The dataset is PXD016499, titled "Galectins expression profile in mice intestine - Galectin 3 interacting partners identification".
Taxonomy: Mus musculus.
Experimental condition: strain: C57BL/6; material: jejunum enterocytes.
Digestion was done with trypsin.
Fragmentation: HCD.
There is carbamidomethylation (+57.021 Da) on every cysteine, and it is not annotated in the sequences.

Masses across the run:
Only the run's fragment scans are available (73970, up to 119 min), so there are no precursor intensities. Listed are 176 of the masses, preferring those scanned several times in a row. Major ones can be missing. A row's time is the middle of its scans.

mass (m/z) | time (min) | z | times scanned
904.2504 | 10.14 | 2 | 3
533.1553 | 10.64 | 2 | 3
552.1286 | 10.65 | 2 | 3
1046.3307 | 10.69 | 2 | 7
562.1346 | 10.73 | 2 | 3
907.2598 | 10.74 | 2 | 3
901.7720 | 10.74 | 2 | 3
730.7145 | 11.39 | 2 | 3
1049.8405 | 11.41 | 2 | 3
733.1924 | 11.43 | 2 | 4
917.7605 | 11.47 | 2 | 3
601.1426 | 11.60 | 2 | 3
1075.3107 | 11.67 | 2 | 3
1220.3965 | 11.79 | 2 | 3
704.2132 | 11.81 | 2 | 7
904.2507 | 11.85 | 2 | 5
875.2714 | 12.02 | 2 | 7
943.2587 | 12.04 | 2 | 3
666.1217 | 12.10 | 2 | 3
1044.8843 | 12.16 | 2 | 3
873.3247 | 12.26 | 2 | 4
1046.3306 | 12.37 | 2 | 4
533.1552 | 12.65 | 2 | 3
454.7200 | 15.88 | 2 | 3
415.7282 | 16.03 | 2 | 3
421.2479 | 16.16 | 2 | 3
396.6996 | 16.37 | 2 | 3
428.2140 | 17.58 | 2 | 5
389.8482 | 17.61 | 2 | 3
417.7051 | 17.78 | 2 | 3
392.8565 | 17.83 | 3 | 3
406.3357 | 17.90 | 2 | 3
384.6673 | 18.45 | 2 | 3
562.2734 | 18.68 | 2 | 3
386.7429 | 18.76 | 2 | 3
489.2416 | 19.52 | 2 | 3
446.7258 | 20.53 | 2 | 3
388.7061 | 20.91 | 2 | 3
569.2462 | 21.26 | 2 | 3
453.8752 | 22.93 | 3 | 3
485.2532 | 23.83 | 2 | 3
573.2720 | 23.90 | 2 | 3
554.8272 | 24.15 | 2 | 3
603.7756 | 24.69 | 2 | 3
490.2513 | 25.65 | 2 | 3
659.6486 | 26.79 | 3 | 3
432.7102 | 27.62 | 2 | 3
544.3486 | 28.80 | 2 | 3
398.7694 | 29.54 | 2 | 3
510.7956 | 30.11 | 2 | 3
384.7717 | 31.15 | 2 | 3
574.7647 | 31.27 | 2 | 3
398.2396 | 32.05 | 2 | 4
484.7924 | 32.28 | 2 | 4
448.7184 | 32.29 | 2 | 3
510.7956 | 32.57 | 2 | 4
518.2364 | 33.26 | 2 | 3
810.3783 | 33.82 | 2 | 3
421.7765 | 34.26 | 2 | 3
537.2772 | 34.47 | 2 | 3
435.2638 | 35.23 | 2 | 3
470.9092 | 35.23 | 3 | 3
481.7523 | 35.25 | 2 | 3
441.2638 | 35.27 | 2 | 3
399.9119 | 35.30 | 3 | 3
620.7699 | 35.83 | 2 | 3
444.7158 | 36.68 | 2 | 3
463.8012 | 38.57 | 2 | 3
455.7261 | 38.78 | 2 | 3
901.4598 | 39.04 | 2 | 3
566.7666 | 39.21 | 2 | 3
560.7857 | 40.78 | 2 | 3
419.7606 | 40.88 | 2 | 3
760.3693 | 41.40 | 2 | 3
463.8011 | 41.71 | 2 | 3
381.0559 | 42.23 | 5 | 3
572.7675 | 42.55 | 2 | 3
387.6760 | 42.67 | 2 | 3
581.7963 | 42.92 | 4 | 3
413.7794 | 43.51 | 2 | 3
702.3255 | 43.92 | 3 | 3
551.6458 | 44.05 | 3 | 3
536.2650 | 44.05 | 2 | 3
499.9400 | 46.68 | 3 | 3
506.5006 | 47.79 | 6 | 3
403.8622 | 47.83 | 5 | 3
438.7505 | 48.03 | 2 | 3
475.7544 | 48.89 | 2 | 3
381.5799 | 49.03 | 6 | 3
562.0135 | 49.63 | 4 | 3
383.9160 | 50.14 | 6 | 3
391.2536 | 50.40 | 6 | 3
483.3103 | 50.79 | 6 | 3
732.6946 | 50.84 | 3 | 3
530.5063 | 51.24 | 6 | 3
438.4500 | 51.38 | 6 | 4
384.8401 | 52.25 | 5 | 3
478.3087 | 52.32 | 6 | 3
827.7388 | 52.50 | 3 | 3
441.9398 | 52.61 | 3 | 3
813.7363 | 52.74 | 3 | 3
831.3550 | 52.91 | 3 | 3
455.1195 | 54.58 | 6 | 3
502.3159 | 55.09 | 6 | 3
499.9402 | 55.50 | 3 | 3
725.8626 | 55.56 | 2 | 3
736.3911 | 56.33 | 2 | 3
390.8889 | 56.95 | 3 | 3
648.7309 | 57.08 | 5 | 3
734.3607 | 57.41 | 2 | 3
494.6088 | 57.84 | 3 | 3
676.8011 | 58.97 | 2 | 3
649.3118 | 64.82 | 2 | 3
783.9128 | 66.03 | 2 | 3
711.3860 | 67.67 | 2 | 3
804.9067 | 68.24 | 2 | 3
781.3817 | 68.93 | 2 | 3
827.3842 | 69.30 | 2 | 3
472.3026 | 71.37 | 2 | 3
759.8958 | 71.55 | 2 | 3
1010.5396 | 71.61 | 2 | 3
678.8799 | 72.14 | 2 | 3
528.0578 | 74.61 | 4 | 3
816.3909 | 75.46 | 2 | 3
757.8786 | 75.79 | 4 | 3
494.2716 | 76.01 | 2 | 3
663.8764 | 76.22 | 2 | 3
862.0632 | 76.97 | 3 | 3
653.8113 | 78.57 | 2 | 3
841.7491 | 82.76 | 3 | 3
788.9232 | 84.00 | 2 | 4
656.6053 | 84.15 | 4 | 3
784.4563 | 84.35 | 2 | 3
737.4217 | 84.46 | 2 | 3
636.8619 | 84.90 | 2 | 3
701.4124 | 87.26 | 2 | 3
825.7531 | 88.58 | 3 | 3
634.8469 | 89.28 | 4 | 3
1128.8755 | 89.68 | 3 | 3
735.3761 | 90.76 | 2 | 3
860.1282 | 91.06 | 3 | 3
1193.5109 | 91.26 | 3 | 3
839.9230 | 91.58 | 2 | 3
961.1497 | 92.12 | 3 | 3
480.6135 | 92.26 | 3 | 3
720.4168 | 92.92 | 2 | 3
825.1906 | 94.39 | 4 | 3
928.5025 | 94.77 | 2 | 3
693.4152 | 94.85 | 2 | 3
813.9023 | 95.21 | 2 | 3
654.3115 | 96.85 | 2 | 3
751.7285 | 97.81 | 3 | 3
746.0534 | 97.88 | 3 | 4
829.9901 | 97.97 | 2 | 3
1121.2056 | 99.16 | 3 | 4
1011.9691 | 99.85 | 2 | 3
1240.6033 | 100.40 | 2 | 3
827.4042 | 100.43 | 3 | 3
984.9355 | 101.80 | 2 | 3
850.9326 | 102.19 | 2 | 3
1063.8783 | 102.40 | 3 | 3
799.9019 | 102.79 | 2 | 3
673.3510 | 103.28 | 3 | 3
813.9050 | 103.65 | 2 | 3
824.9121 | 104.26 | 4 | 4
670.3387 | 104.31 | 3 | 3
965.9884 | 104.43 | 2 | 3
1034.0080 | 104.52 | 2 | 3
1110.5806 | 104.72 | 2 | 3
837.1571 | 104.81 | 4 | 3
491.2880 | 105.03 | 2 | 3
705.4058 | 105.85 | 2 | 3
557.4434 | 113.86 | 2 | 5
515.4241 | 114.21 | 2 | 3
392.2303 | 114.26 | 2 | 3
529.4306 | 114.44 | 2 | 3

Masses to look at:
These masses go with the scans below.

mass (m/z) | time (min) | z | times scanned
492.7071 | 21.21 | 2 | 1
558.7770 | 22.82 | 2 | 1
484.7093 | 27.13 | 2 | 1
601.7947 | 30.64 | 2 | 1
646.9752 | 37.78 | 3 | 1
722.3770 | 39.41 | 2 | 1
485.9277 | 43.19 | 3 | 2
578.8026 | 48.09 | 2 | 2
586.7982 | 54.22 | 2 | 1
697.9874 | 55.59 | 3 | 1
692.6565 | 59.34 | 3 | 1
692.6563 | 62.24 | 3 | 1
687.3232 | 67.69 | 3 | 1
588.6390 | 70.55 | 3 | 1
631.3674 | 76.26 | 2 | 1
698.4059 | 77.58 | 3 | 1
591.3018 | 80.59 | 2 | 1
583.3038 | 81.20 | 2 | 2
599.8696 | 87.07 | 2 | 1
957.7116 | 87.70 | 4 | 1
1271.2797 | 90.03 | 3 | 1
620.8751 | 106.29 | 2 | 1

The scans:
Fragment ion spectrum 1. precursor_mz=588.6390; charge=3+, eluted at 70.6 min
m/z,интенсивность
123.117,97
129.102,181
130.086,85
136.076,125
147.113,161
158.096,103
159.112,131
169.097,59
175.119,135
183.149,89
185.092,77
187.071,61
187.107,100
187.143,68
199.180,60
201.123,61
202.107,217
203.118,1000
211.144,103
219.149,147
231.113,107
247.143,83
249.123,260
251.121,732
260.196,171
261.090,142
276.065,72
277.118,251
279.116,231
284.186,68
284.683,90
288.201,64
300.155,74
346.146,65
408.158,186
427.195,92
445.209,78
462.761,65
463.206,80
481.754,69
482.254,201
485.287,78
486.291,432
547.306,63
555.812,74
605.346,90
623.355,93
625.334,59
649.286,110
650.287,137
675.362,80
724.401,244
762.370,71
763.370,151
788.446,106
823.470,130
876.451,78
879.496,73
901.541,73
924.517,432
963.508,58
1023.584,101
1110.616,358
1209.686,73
Peptide call: FMEFVSVTVTHPELK
Match confidence: confident
Alternatives: none in contention
Interpreted peaks:
  129.10 y1-H2O
  130.09 y1-NH3
  147.11 y1
  251.12 a2
  260.20 y2
  279.12 b2
  408.16 b3
  462.76 y8(2+)
  486.29 y4
  555.81 y10(2+)
  605.35 y11(2+)
  623.36 y5
  724.40 y6
  823.47 y7
  924.52 y8
  1023.58 y9
  1110.62 y10
  1209.69 y11

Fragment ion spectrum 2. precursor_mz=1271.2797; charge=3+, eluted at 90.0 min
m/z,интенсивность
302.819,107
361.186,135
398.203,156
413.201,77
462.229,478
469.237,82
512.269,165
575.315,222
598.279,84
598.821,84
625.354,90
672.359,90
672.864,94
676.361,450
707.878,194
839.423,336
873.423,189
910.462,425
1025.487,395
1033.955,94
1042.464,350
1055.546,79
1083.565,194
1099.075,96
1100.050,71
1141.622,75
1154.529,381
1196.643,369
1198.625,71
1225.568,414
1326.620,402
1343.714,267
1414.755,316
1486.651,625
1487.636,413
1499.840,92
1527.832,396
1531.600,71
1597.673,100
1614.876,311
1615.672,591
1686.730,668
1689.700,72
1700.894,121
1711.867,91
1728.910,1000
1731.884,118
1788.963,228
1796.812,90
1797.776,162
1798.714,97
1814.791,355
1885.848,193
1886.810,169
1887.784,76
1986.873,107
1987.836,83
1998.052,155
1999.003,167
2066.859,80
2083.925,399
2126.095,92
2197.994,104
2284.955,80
Peptide call: AMASINERPIIFALSNPTAQAECTAEDAYTLTEGR
Match confidence: confident
Alternatives: none in contention
Interpreted peaks:
  361.19 y3
  398.20 int. PTAQ
  462.23 y4
  469.24 int. PTAQA
  575.32 y5
  598.28 int. PTAQAE
  598.82 b11(2+)
  672.36 b12(2+)
  672.86 b12(2+) 13C
  676.36 y6
  707.88 b13(2+)
  839.42 y7
  873.42 b8
  910.46 y8
  1025.49 y9
  1033.96 y19-NH3(2+)
  1042.46 y19(2+)
  1083.57 b10
  1099.08 b21(2+)
  1154.53 y10
  1196.64 b11
  1225.57 y11
  1326.62 y12
  1343.71 b12
  1414.76 b13
  1486.65 y13
  1499.84 a14
  1527.83 b14
  1597.67 y14-H2O
  1614.88 b15
  1615.67 y14
  1686.73 y15
  1711.87 b16-NH3
  1728.91 b16
  1797.78 y16-NH3
  1814.79 y16
  1885.85 y17
  1986.87 y18
  1998.05 b19
  2083.93 y19
  2126.10 b20
  2197.99 y20

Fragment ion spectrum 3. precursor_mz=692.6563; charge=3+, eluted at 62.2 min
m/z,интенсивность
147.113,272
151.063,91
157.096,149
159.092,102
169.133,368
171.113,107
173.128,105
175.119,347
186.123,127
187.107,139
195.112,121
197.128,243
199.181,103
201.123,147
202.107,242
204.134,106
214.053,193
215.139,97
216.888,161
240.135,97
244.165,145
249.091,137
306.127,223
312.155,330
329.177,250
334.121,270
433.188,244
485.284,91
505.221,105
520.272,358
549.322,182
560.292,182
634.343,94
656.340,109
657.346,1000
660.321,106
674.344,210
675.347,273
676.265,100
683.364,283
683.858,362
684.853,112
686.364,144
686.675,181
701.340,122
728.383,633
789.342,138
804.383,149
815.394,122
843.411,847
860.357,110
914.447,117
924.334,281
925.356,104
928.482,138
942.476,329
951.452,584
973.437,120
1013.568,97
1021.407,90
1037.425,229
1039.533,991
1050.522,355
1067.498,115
Peptide call: TM[Oxidation]DDMGKEIPVDAPWQAR
Match confidence: fairly confident
Alternatives: none in contention
Interpreted peaks:
  159.09 immonium W
  169.13 int. PV-CO
  175.12 y1
  186.12 int. GK
  197.13 int. PV
  249.09 b2
  312.16 int. PVD
  329.18 y5(2+)
  520.27 y9(2+)
  560.29 y4
  657.35 y5
  728.38 y6
  843.41 y7
  914.45 y16(2+)
  924.33 b8
  942.48 y8
  1037.43 b9
  1039.53 y9

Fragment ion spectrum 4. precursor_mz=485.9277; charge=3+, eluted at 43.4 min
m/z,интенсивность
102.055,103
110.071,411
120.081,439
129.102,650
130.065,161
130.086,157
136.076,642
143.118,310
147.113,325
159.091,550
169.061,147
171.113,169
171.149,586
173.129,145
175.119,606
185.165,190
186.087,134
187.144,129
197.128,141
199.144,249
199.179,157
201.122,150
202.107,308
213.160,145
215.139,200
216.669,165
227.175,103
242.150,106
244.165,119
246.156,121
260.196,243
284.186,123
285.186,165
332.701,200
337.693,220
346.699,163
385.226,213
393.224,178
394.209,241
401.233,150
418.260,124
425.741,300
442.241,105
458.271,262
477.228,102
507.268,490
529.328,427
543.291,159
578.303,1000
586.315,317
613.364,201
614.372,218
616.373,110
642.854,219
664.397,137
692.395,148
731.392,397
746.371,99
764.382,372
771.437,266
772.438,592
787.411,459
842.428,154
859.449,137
Peptide call: RIMKYWANFAR
Match confidence: confident
Alternatives: none in contention
Interpreted peaks:
  120.08 immonium F
  136.08 immonium Y
  159.09 immonium W
  175.12 y1
  201.12 b3(2+)
  246.16 y2
  337.69 b5-H2O(2+)
  346.70 b5(2+)
  393.22 y3
  401.23 b3
  507.27 y4
  529.33 b4
  578.30 y5
  664.40 a5
  692.40 b5
  764.38 y6

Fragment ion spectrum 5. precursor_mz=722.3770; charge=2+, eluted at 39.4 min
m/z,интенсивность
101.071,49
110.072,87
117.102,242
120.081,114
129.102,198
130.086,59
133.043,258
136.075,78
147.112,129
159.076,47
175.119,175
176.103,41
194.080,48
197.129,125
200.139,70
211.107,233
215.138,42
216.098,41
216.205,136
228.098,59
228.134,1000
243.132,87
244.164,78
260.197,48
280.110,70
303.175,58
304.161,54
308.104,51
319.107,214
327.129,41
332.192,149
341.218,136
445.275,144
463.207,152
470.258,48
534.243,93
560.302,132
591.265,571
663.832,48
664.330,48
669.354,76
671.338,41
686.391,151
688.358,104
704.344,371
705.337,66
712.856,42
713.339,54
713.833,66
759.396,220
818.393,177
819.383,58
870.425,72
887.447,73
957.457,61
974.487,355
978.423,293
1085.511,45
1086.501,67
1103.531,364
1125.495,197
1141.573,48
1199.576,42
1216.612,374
Peptide call: VQIESQAQDLGQK
Match confidence: confident
Alternatives: none in contention
Interpreted peaks:
  101.07 immonium Q
  129.10 y1-H2O
  130.09 y1-NH3
  147.11 y1
  200.14 a2
  211.11 b2-NH3
  215.14 int. IE-CO
  216.10 int. SQ
  228.13 b2
  243.13 int. IE
  332.19 y3
  341.22 b3
  445.28 y4
  470.26 b4
  560.30 y5
  663.83 y12-H2O(2+)
  664.33 y12-NH3(2+)
  671.34 y6-NH3
  688.36 y6
  759.40 y7
  870.43 y8-NH3
  887.45 y8
  957.46 y9-NH3
  974.49 y9
  1085.51 y10-H2O
  1086.50 y10-NH3
  1103.53 y10
  1199.58 y11-NH3
  1216.61 y11
Probably co-isolated: TGCFCNLGACQR (2+), giving b2 159.08, y1 175.12, y2 303.18, b3 319.11, y3 463.21, y4 534.24, y5 591.27, y6 704.34, y7 818.39, y8 978.42, y9 1125.50

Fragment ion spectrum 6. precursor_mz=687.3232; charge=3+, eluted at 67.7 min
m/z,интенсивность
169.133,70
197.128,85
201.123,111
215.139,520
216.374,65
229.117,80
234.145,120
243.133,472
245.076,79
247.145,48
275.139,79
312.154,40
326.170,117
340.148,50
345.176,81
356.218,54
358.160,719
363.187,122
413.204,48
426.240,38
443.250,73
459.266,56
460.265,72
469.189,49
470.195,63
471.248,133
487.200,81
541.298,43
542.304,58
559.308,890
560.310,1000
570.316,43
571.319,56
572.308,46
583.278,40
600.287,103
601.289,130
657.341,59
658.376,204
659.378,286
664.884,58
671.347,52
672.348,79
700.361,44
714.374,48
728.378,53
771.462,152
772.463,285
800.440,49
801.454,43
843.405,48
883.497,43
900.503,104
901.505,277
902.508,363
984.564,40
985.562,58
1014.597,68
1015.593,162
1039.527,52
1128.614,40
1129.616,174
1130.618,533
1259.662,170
Compared with scan 3, the neutral mass is about 16.00 Da lighter. The peaks in common include scan 3's y5, y6, y7 and y9.
Peptide call: TMDDMGKEIPVDAPWQAR
Match confidence: tentative
Alternatives: none in contention
Interpreted peaks:
  413.20 y7-H2O(2+)
  657.34 y5
  728.38 y6
  843.41 y7
  1039.53 y9
Probably co-isolated: IEDLELVPVESK (2+), giving y2 234.15, b2 243.13, b3 358.16, y3 363.19, b4 471.25, y5 559.31, b5 600.29, y6 658.38, y7 771.46, y8 900.50, y10 1128.61

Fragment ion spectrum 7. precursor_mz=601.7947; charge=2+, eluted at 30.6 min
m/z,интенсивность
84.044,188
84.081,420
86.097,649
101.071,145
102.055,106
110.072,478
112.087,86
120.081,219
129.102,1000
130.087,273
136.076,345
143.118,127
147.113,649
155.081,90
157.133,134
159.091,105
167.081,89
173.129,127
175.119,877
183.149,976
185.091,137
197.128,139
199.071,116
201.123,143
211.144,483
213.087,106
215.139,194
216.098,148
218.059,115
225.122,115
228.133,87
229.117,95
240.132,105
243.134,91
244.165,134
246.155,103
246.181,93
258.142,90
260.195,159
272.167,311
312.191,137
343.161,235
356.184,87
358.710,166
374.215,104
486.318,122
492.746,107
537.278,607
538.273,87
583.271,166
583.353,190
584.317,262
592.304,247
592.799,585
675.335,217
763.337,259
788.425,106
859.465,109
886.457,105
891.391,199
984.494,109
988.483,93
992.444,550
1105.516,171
Peptide call: PLTQEEMAQR
Match confidence: confident
Alternatives: none in contention
Interpreted peaks:
  84.04 immonium E-H2O
  86.10 immonium L/I
  101.07 immonium Q
  102.06 immonium E
  112.09 immonium R-NH3
  175.12 y1
  183.15 a2
  211.14 b2
  312.19 b3
  374.22 y3
  763.34 y6
  891.39 y7
  992.44 y8
  1105.52 y9

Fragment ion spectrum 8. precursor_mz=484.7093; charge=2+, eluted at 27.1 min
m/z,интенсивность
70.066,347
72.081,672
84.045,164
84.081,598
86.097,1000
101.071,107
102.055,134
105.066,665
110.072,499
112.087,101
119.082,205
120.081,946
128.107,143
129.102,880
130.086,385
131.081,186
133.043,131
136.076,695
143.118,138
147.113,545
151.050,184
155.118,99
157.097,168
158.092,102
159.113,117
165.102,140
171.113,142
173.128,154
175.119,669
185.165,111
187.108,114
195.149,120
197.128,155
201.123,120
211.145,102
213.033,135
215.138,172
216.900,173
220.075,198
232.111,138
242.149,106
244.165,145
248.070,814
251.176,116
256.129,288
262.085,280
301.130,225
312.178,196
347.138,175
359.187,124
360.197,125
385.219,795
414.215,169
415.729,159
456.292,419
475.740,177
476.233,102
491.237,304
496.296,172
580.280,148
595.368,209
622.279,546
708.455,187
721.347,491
Peptide call: SCVMMQGR
Match confidence: confident
Alternatives: none in contention
Interpreted peaks:
  72.08 immonium V
  84.05 immonium Q-NH3
  101.07 immonium Q
  112.09 immonium R-NH3
  133.04 immonium C(cam)
  158.09 y1-NH3
  175.12 y1
  220.08 a2
  248.07 b2
  347.14 b3
  360.20 y3
  491.24 y4
  622.28 y5
  721.35 y6

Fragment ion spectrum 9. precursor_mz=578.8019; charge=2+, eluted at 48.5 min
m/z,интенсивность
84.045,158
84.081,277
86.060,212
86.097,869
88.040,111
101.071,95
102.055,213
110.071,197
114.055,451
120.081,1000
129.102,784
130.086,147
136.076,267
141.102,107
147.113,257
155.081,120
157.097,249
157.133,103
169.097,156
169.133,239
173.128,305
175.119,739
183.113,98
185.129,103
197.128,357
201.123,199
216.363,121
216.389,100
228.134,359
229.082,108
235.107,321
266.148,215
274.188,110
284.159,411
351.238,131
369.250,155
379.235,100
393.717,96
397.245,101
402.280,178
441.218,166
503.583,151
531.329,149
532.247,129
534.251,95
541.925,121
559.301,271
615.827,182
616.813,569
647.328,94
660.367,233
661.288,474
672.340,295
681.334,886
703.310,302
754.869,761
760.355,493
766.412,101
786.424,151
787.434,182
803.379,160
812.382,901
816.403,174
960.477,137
Peptide call: [Delta:H(2)C(2)]-LGSLVENNER
Match confidence: leaning
Alternatives: none in contention
Interpreted peaks:
  84.05 immonium E-H2O
  86.10 immonium L/I
  102.06 immonium E
  169.13 a2
  175.12 y1
  197.13 b2
  266.15 b3-H2O
  284.16 b3
  369.25 a4
  379.24 b4-H2O
  397.25 b4
  532.25 y4
  661.29 y5
  760.36 y6
  960.48 y8

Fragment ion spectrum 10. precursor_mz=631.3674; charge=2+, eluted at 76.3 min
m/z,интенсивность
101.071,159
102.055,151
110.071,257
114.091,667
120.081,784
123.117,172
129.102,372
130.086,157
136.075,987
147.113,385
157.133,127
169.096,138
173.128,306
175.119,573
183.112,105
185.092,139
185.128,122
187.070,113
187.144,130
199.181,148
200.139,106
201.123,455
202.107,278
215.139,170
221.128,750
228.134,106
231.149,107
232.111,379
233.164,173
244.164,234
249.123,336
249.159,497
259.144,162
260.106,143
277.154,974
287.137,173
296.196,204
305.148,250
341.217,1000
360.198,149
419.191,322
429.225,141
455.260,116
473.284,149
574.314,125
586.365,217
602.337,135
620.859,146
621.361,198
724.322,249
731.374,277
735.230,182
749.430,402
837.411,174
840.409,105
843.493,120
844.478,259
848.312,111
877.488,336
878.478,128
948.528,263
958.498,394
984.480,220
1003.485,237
Peptide call: ISLAQYLINAR
Match confidence: confident
Alternatives: none in contention
Interpreted peaks:
  101.07 immonium Q
  136.08 immonium Y
  173.13 a2
  175.12 y1
  183.11 b2-H2O
  201.12 b2
  296.20 b3-H2O
  341.22 int. LIN
  360.20 y3
  473.28 y4
  586.37 y5
  749.43 y6
  877.49 y7
  948.53 y8

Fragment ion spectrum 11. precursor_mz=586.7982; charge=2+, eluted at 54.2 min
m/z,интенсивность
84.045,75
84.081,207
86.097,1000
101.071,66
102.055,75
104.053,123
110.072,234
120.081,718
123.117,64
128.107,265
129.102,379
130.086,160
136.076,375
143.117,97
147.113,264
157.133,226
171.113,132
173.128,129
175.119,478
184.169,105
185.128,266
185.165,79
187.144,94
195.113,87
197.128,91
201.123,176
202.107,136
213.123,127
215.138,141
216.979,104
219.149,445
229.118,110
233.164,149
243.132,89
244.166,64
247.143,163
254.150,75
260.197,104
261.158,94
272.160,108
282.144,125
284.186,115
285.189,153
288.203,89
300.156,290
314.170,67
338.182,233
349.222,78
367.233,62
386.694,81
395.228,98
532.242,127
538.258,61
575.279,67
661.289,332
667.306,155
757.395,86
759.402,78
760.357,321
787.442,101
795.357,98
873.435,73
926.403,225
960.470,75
Peptide call: [Acetyl]-LGSLVENNER
Match confidence: leaning
Alternatives: none in contention
Interpreted peaks:
  84.05 immonium E-H2O
  86.10 immonium L/I
  102.06 immonium E
  128.11 a1
  175.12 y1
  185.13 a2
  195.11 b2-H2O
  213.12 b2
  272.16 a3
  282.14 b3-H2O
  300.16 b3
  395.23 b4-H2O
  532.24 y4
  661.29 y5
  760.36 y6
  873.44 y7
  960.47 y8

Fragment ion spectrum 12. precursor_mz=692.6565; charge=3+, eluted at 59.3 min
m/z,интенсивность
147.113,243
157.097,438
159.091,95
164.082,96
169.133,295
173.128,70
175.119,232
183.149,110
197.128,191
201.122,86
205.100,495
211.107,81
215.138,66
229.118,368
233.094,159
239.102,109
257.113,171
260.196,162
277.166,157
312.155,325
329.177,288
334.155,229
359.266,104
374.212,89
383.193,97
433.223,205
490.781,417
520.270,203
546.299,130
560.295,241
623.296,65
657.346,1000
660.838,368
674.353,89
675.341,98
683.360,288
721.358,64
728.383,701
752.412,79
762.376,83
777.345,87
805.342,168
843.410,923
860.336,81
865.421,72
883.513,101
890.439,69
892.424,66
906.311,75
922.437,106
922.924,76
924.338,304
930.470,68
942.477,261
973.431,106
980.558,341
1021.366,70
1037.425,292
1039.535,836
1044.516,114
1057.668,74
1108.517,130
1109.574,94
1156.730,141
The same precursor as scan 3, but 3 min earlier. A modification may sit on another residue here, which would move the fragments between the two sites. Shared peaks include that scan's y4, y5, y5(2+), y6, y7, y8, y9 and y9(2+).
Peptide call: TMDDM[Oxidation]GKEIPVDAPWQAR
Match confidence: confident
Alternatives: none in contention
Interpreted peaks:
  159.09 immonium W
  169.13 int. PV-CO
  175.12 y1
  197.13 int. PV
  205.10 a2
  233.09 b2
  312.16 int. PVD
  329.18 y5(2+)
  374.21 y3
  383.19 int. PVDA
  520.27 y9(2+)
  560.30 y4
  657.35 y5
  728.38 y6
  843.41 y7
  890.44 y16-CH4SO(2+)
  922.44 y16(2+)
  924.34 b8
  942.48 y8
  973.43 b9-CH4SO
  1037.43 b9
  1039.54 y9

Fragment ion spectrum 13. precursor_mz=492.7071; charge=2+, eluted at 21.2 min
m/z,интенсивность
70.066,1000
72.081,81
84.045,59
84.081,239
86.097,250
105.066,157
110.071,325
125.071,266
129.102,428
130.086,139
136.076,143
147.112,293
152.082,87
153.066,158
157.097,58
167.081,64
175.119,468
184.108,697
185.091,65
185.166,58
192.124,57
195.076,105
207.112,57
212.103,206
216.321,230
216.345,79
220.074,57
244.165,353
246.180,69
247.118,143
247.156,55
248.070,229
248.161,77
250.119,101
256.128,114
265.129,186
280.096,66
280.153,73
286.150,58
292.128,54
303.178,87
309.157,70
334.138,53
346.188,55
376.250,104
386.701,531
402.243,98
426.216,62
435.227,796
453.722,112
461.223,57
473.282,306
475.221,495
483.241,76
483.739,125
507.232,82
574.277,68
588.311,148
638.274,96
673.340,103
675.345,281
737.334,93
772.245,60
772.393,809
Against scan 8, the neutral mass is about 16.00 Da heavier. Recurring here: that scan's b2 and y1. Moved by the same mass: that scan's y4 to 507.23, y5 to 638.27.
Peptide call: SCVMM[Oxidation]QGR
Match confidence: leaning
Alternatives: SCVM[Oxidation]MQGR [doubtful]
These differ only in where the modification sits.
Interpreted peaks (best match):
  72.08 immonium V
  84.05 immonium Q-NH3
  175.12 y1
  220.07 a2
  248.07 b2
  507.23 y4
  574.28 y5-CH4SO
  638.27 y5
  673.34 y6-CH4SO
Probably co-isolated: NPPSDAVQR (2+), giving b2 212.10, y2 303.18, b3 309.16, y3 402.24, y4 473.28, y5 588.31, y6 675.35, y7 772.39

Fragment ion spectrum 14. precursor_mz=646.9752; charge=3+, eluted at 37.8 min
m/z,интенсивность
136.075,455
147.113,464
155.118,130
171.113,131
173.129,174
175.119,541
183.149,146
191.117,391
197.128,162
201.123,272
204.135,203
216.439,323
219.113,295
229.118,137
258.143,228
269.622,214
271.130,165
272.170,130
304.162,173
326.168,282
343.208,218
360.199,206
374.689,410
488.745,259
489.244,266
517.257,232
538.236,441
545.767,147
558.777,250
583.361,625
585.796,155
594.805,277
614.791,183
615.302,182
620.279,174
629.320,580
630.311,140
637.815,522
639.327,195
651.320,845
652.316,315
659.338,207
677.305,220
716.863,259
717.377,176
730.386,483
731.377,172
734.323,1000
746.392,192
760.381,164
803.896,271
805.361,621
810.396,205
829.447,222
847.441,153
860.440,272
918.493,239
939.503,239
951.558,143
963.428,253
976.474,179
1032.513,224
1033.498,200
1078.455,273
Peptide call: HREDIPLDGTAGGMEGQR
Match confidence: confident
Alternatives: none in contention
Interpreted peaks:
  175.12 y1
  269.62 b4(2+)
  326.17 b5(2+)
  360.20 y3
  374.69 b6(2+)
  488.75 b8(2+)
  489.24 y4
  517.26 b9(2+)
  538.24 b4
  558.78 b10-H2O(2+)
  620.28 y5
  651.32 b5
  677.31 y6
  734.32 y7
  805.36 y8
  963.43 y10
  976.47 b8
  1033.50 b9
  1078.46 y11

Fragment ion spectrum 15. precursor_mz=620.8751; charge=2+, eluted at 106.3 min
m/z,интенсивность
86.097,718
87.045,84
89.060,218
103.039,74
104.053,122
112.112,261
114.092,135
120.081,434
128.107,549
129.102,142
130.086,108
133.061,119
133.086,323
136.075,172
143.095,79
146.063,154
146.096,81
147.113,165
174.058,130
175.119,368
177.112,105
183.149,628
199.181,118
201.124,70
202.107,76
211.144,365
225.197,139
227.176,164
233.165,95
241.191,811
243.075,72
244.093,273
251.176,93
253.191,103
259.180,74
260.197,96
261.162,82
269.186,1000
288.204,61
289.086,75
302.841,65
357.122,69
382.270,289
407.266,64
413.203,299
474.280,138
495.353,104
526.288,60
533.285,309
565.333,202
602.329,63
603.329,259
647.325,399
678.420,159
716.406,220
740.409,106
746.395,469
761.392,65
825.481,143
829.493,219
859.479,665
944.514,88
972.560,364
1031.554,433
Peptide call: [Acetyl]-LLILVNPFGGR
Match confidence: leaning
Alternatives: none in contention
Interpreted peaks:
  86.10 immonium L/I
  120.08 immonium F
  128.11 a1
  175.12 y1
  199.18 int. LI-CO
  227.18 int. LI
  241.19 a2
  251.18 b2-H2O
  269.19 b2
  382.27 b3
  495.35 b4
  533.29 y5
  647.33 y6
  746.40 y7
  859.48 y8
  972.56 y9

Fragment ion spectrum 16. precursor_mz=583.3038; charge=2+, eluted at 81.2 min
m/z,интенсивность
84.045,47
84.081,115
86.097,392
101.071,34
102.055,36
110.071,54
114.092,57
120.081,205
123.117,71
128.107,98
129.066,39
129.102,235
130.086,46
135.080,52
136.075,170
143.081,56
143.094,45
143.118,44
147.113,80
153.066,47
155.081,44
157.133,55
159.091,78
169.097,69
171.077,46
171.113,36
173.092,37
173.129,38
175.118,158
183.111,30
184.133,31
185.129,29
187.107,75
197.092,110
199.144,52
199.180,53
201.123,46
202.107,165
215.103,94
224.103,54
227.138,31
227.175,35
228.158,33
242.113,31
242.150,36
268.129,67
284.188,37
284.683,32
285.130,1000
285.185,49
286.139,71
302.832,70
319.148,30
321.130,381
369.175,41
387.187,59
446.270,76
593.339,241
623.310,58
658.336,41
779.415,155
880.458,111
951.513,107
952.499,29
Peptide call: [Delta:H(2)C(2)]-TSATWFALSR
Match confidence: leaning
Alternatives: none in contention
Interpreted peaks:
  86.10 immonium L/I
  120.08 immonium F
  159.09 immonium W
  175.12 y1
  187.11 a2
  197.09 b2-H2O
  215.10 b2
  268.13 b3-H2O
  286.14 b3
  369.18 b4-H2O
  387.19 b4
  446.27 y4
  593.34 y5
  779.42 y6
  880.46 y7
  951.51 y8

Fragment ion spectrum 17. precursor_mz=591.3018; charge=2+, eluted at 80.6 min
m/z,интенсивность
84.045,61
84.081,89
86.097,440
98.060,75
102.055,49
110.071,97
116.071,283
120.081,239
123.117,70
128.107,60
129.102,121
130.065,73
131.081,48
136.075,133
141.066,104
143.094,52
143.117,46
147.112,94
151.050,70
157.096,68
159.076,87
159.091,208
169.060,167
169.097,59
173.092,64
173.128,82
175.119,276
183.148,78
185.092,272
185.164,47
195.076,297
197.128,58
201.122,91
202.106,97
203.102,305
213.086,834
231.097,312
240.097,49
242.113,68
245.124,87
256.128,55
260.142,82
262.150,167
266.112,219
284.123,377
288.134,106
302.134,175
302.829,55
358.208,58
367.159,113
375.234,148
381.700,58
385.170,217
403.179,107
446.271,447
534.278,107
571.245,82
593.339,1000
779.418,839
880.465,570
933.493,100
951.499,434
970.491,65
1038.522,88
Peptide call: [Acetyl]-TSATWFALSR
Match confidence: fairly confident
Alternatives: none in contention
Interpreted peaks:
  86.10 immonium L/I
  116.07 a1
  120.08 immonium F
  131.08 int. SA-CO
  141.07 int. SA-H2O
  159.08 int. SA
  159.09 immonium W
  173.09 int. AT
  173.13 int. LS-CO
  175.12 y1
  201.12 int. LS
  203.10 a2
  213.09 b2-H2O
  231.10 b2
  245.12 y2-NH3
  262.15 y2
  284.12 b3-H2O
  288.13 int. TW
  302.13 b3
  358.21 y3-NH3
  375.23 y3
  381.70 y6-NH3(2+)
  385.17 b4-H2O
  403.18 b4
  446.27 y4
  571.25 b5-H2O
  593.34 y5
  779.42 y6
  880.47 y7
  933.49 y8-H2O
  951.50 y8

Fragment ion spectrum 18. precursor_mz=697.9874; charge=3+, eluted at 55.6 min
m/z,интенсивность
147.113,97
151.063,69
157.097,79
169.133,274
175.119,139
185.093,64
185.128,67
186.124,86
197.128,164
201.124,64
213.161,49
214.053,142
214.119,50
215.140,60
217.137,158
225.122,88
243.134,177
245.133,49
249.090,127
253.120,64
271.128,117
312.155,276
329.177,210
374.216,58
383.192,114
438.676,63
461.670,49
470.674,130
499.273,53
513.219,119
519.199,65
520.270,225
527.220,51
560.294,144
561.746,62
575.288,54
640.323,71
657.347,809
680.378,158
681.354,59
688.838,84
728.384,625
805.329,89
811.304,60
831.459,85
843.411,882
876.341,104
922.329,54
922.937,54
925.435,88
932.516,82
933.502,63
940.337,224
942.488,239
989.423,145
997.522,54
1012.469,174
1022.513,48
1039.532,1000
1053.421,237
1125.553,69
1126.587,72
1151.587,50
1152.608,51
Against scan 12, the neutral mass is about 15.99 Da heavier. Shared peaks include scan 12's y4, y5, y5(2+), y6, y7, y8, y9 and y9(2+). Moved by the same mass: that scan's b2 to 249.09, b8 to 940.34, b9 to 1053.42.
Peptide call: TM[Oxidation]DDM[Oxidation]GKEIPVDAPWQAR
Match confidence: confident
Alternatives: none in contention
Interpreted peaks:
  169.13 int. PV-CO
  175.12 y1
  185.09 b2-CH4SO
  186.12 int. GK
  197.13 int. PV
  215.14 int. EI-CO
  225.12 int. EI-H2O
  243.13 int. EI
  249.09 b2
  312.16 int. PVD
  329.18 y5(2+)
  374.22 y3
  383.19 int. PVDA
  461.67 b8-H2O(2+)
  470.67 b8(2+)
  520.27 y9(2+)
  527.22 b9(2+)
  560.29 y4
  640.32 y5-NH3
  657.35 y5
  728.38 y6
  811.30 b7
  843.41 y7
  876.34 b8-CH4SO
  922.33 b8-H2O
  940.34 b8
  942.49 y8
  989.42 b9-CH4SO
  1022.51 y9-NH3
  1039.53 y9
  1053.42 b9
  1152.61 y10

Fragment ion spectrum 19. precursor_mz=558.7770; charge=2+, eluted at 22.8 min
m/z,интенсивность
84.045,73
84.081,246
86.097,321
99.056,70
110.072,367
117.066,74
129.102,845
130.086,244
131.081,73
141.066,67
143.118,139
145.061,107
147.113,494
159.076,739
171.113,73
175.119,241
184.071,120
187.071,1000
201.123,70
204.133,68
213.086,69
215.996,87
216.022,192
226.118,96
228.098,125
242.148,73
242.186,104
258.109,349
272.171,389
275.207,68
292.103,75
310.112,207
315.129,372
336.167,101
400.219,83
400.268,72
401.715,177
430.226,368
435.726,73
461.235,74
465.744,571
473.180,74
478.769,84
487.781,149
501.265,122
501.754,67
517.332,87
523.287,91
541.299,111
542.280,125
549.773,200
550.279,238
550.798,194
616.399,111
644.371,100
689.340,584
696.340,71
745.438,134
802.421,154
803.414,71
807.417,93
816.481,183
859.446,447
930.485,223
Peptide call: DAAGLECKPR
Match confidence: fairly confident
Alternatives: none in contention
Interpreted peaks:
  84.05 immonium E-H2O
  84.08 immonium K-NH3
  86.10 immonium L/I
  143.12 int. GL-CO
  159.08 a2
  171.11 int. GL
  175.12 y1
  187.07 b2
  242.15 int. AGL
  258.11 b3
  272.17 y2
  315.13 b4
  336.17 y5-H2O(2+)
  400.27 y3
  401.72 y6(2+)
  430.23 y7(2+)
  465.74 y8(2+)
  501.27 y9(2+)
  549.77 prec-H2O(2+)
  550.28 prec-H2O(2+) 13C
  689.34 y5
  802.42 y6
  859.45 y7
  930.49 y8

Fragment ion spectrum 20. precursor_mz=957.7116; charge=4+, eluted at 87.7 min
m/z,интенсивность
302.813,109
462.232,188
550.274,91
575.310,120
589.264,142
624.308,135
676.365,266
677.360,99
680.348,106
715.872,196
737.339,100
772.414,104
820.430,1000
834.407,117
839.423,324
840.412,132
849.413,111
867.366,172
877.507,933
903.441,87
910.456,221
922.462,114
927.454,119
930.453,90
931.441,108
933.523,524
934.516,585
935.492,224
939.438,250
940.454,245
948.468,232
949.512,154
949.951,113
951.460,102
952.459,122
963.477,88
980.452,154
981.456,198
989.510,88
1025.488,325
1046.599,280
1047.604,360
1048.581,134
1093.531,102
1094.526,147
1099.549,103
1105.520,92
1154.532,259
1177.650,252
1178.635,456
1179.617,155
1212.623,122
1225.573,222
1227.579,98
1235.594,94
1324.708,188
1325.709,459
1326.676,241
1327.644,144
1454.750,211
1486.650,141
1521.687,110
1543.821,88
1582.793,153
Against scan 2, the neutral mass is about 16.00 Da heavier. The peaks in common include that scan's y5, y6, y7, y8, y9, y10, y11 and y13. Moved by the same mass, divided by the ion's charge: scan 2's b10 to 1099.55, b11 to 1212.62, b12(2+) to 680.35, b13(2+) to 715.87, b14 to 1543.82.
Peptide call: AM[Oxidation]ASINERPIIFALSNPTAQAECTAEDAYTLTEGR
Match confidence: fairly confident
Alternatives: none in contention
Interpreted peaks:
  462.23 y4
  550.27 b10(2+)
  575.31 y5
  676.37 y6
  680.35 b12(2+)
  715.87 b13(2+)
  772.41 b14(2+)
  839.42 y7
  910.46 y8
  922.46 b9-CH4SO
  963.48 b18-NH3(2+)
  1025.49 y9
  1099.55 b10
  1154.53 y10
  1212.62 b11
  1225.57 y11
  1486.65 y13
  1543.82 b14
Probably co-isolated: LAM[Oxidation]QEFMILPVGASSFR (2+), giving b5 589.26, y6 624.31, y8 820.43, b7 867.37, b8 980.45, y10 1046.60, b9 1093.53, y12 1324.71

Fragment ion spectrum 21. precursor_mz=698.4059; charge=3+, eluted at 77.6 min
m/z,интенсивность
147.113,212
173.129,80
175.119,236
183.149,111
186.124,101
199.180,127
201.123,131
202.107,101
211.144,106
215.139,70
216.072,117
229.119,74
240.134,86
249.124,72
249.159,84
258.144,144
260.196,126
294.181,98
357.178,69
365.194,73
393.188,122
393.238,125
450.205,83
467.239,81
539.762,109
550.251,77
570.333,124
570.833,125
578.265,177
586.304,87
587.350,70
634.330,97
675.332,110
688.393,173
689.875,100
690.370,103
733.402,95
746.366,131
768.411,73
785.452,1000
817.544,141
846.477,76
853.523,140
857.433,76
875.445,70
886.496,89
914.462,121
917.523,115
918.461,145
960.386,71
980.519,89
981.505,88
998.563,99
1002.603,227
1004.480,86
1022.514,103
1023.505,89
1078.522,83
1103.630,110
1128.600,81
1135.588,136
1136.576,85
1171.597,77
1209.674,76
Peptide call: SLKPGALSVIENVPTIEGLR
Match confidence: fairly confident
Alternatives: none in contention
Interpreted peaks:
  173.13 a2
  175.12 y1
  201.12 b2
  294.18 y5(2+)
  357.18 int. IEN
  587.35 y5
  688.39 y6
  785.45 y7
  853.52 b9
  998.56 y9
  1209.67 b12

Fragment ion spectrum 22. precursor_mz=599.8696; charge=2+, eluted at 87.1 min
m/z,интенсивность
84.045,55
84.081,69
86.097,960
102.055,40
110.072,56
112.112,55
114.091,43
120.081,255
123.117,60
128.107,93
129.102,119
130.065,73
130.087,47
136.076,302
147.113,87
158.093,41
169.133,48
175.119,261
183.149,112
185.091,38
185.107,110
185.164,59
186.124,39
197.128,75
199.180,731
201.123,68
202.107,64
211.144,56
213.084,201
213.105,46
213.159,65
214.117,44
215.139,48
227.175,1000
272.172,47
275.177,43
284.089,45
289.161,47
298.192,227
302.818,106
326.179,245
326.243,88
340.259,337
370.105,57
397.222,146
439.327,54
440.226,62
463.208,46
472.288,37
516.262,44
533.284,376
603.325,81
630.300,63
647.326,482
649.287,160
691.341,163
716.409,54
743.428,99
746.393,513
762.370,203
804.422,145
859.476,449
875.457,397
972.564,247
Peptide call: LLILVNPFGGR
Match confidence: confident
Alternatives: none in contention
Interpreted peaks:
  86.10 immonium L/I
  120.08 immonium F
  158.09 y1-NH3
  175.12 y1
  185.16 int. LV-CO
  186.12 int. VN-CO
  199.18 a2
  213.16 int. LV
  214.12 int. VN
  227.18 b2
  289.16 y3
  326.24 int. ILV
  340.26 b3
  439.33 int. LILV
  516.26 y5-NH3
  533.28 y5
  630.30 y6-NH3
  647.33 y6
  746.39 y7
  859.48 y8
  972.56 y9

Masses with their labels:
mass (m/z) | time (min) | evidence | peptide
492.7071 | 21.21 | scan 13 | SCVMM[Oxidation]QGR (site uncertain)
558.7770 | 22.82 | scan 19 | DAAGLECKPR
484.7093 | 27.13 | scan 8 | SCVMMQGR
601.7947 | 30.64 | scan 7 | PLTQEEMAQR
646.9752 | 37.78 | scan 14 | HREDIPLDGTAGGMEGQR
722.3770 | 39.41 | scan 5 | VQIESQAQDLGQK
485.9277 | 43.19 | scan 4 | RIMKYWANFAR
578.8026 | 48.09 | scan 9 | [Delta:H(2)C(2)]-LGSLVENNER (uncertain)
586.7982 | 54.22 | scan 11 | [Acetyl]-LGSLVENNER (uncertain)
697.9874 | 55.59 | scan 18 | TM[Oxidation]DDM[Oxidation]GKEIPVDAPWQAR
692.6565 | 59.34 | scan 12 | TMDDM[Oxidation]GKEIPVDAPWQAR
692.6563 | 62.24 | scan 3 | TM[Oxidation]DDMGKEIPVDAPWQAR
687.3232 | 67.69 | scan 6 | TMDDMGKEIPVDAPWQAR (uncertain)
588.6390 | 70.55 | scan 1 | FMEFVSVTVTHPELK
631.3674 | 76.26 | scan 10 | ISLAQYLINAR
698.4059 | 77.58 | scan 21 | SLKPGALSVIENVPTIEGLR
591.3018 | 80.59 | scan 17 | [Acetyl]-TSATWFALSR
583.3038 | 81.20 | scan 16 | [Delta:H(2)C(2)]-TSATWFALSR (uncertain)
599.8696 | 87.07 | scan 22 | LLILVNPFGGR
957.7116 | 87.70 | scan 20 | AM[Oxidation]ASINERPIIFALSNPTAQAECTAEDAYTLTEGR
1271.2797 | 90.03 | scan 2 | AMASINERPIIFALSNPTAQAECTAEDAYTLTEGR
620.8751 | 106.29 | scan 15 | [Acetyl]-LLILVNPFGGR (uncertain)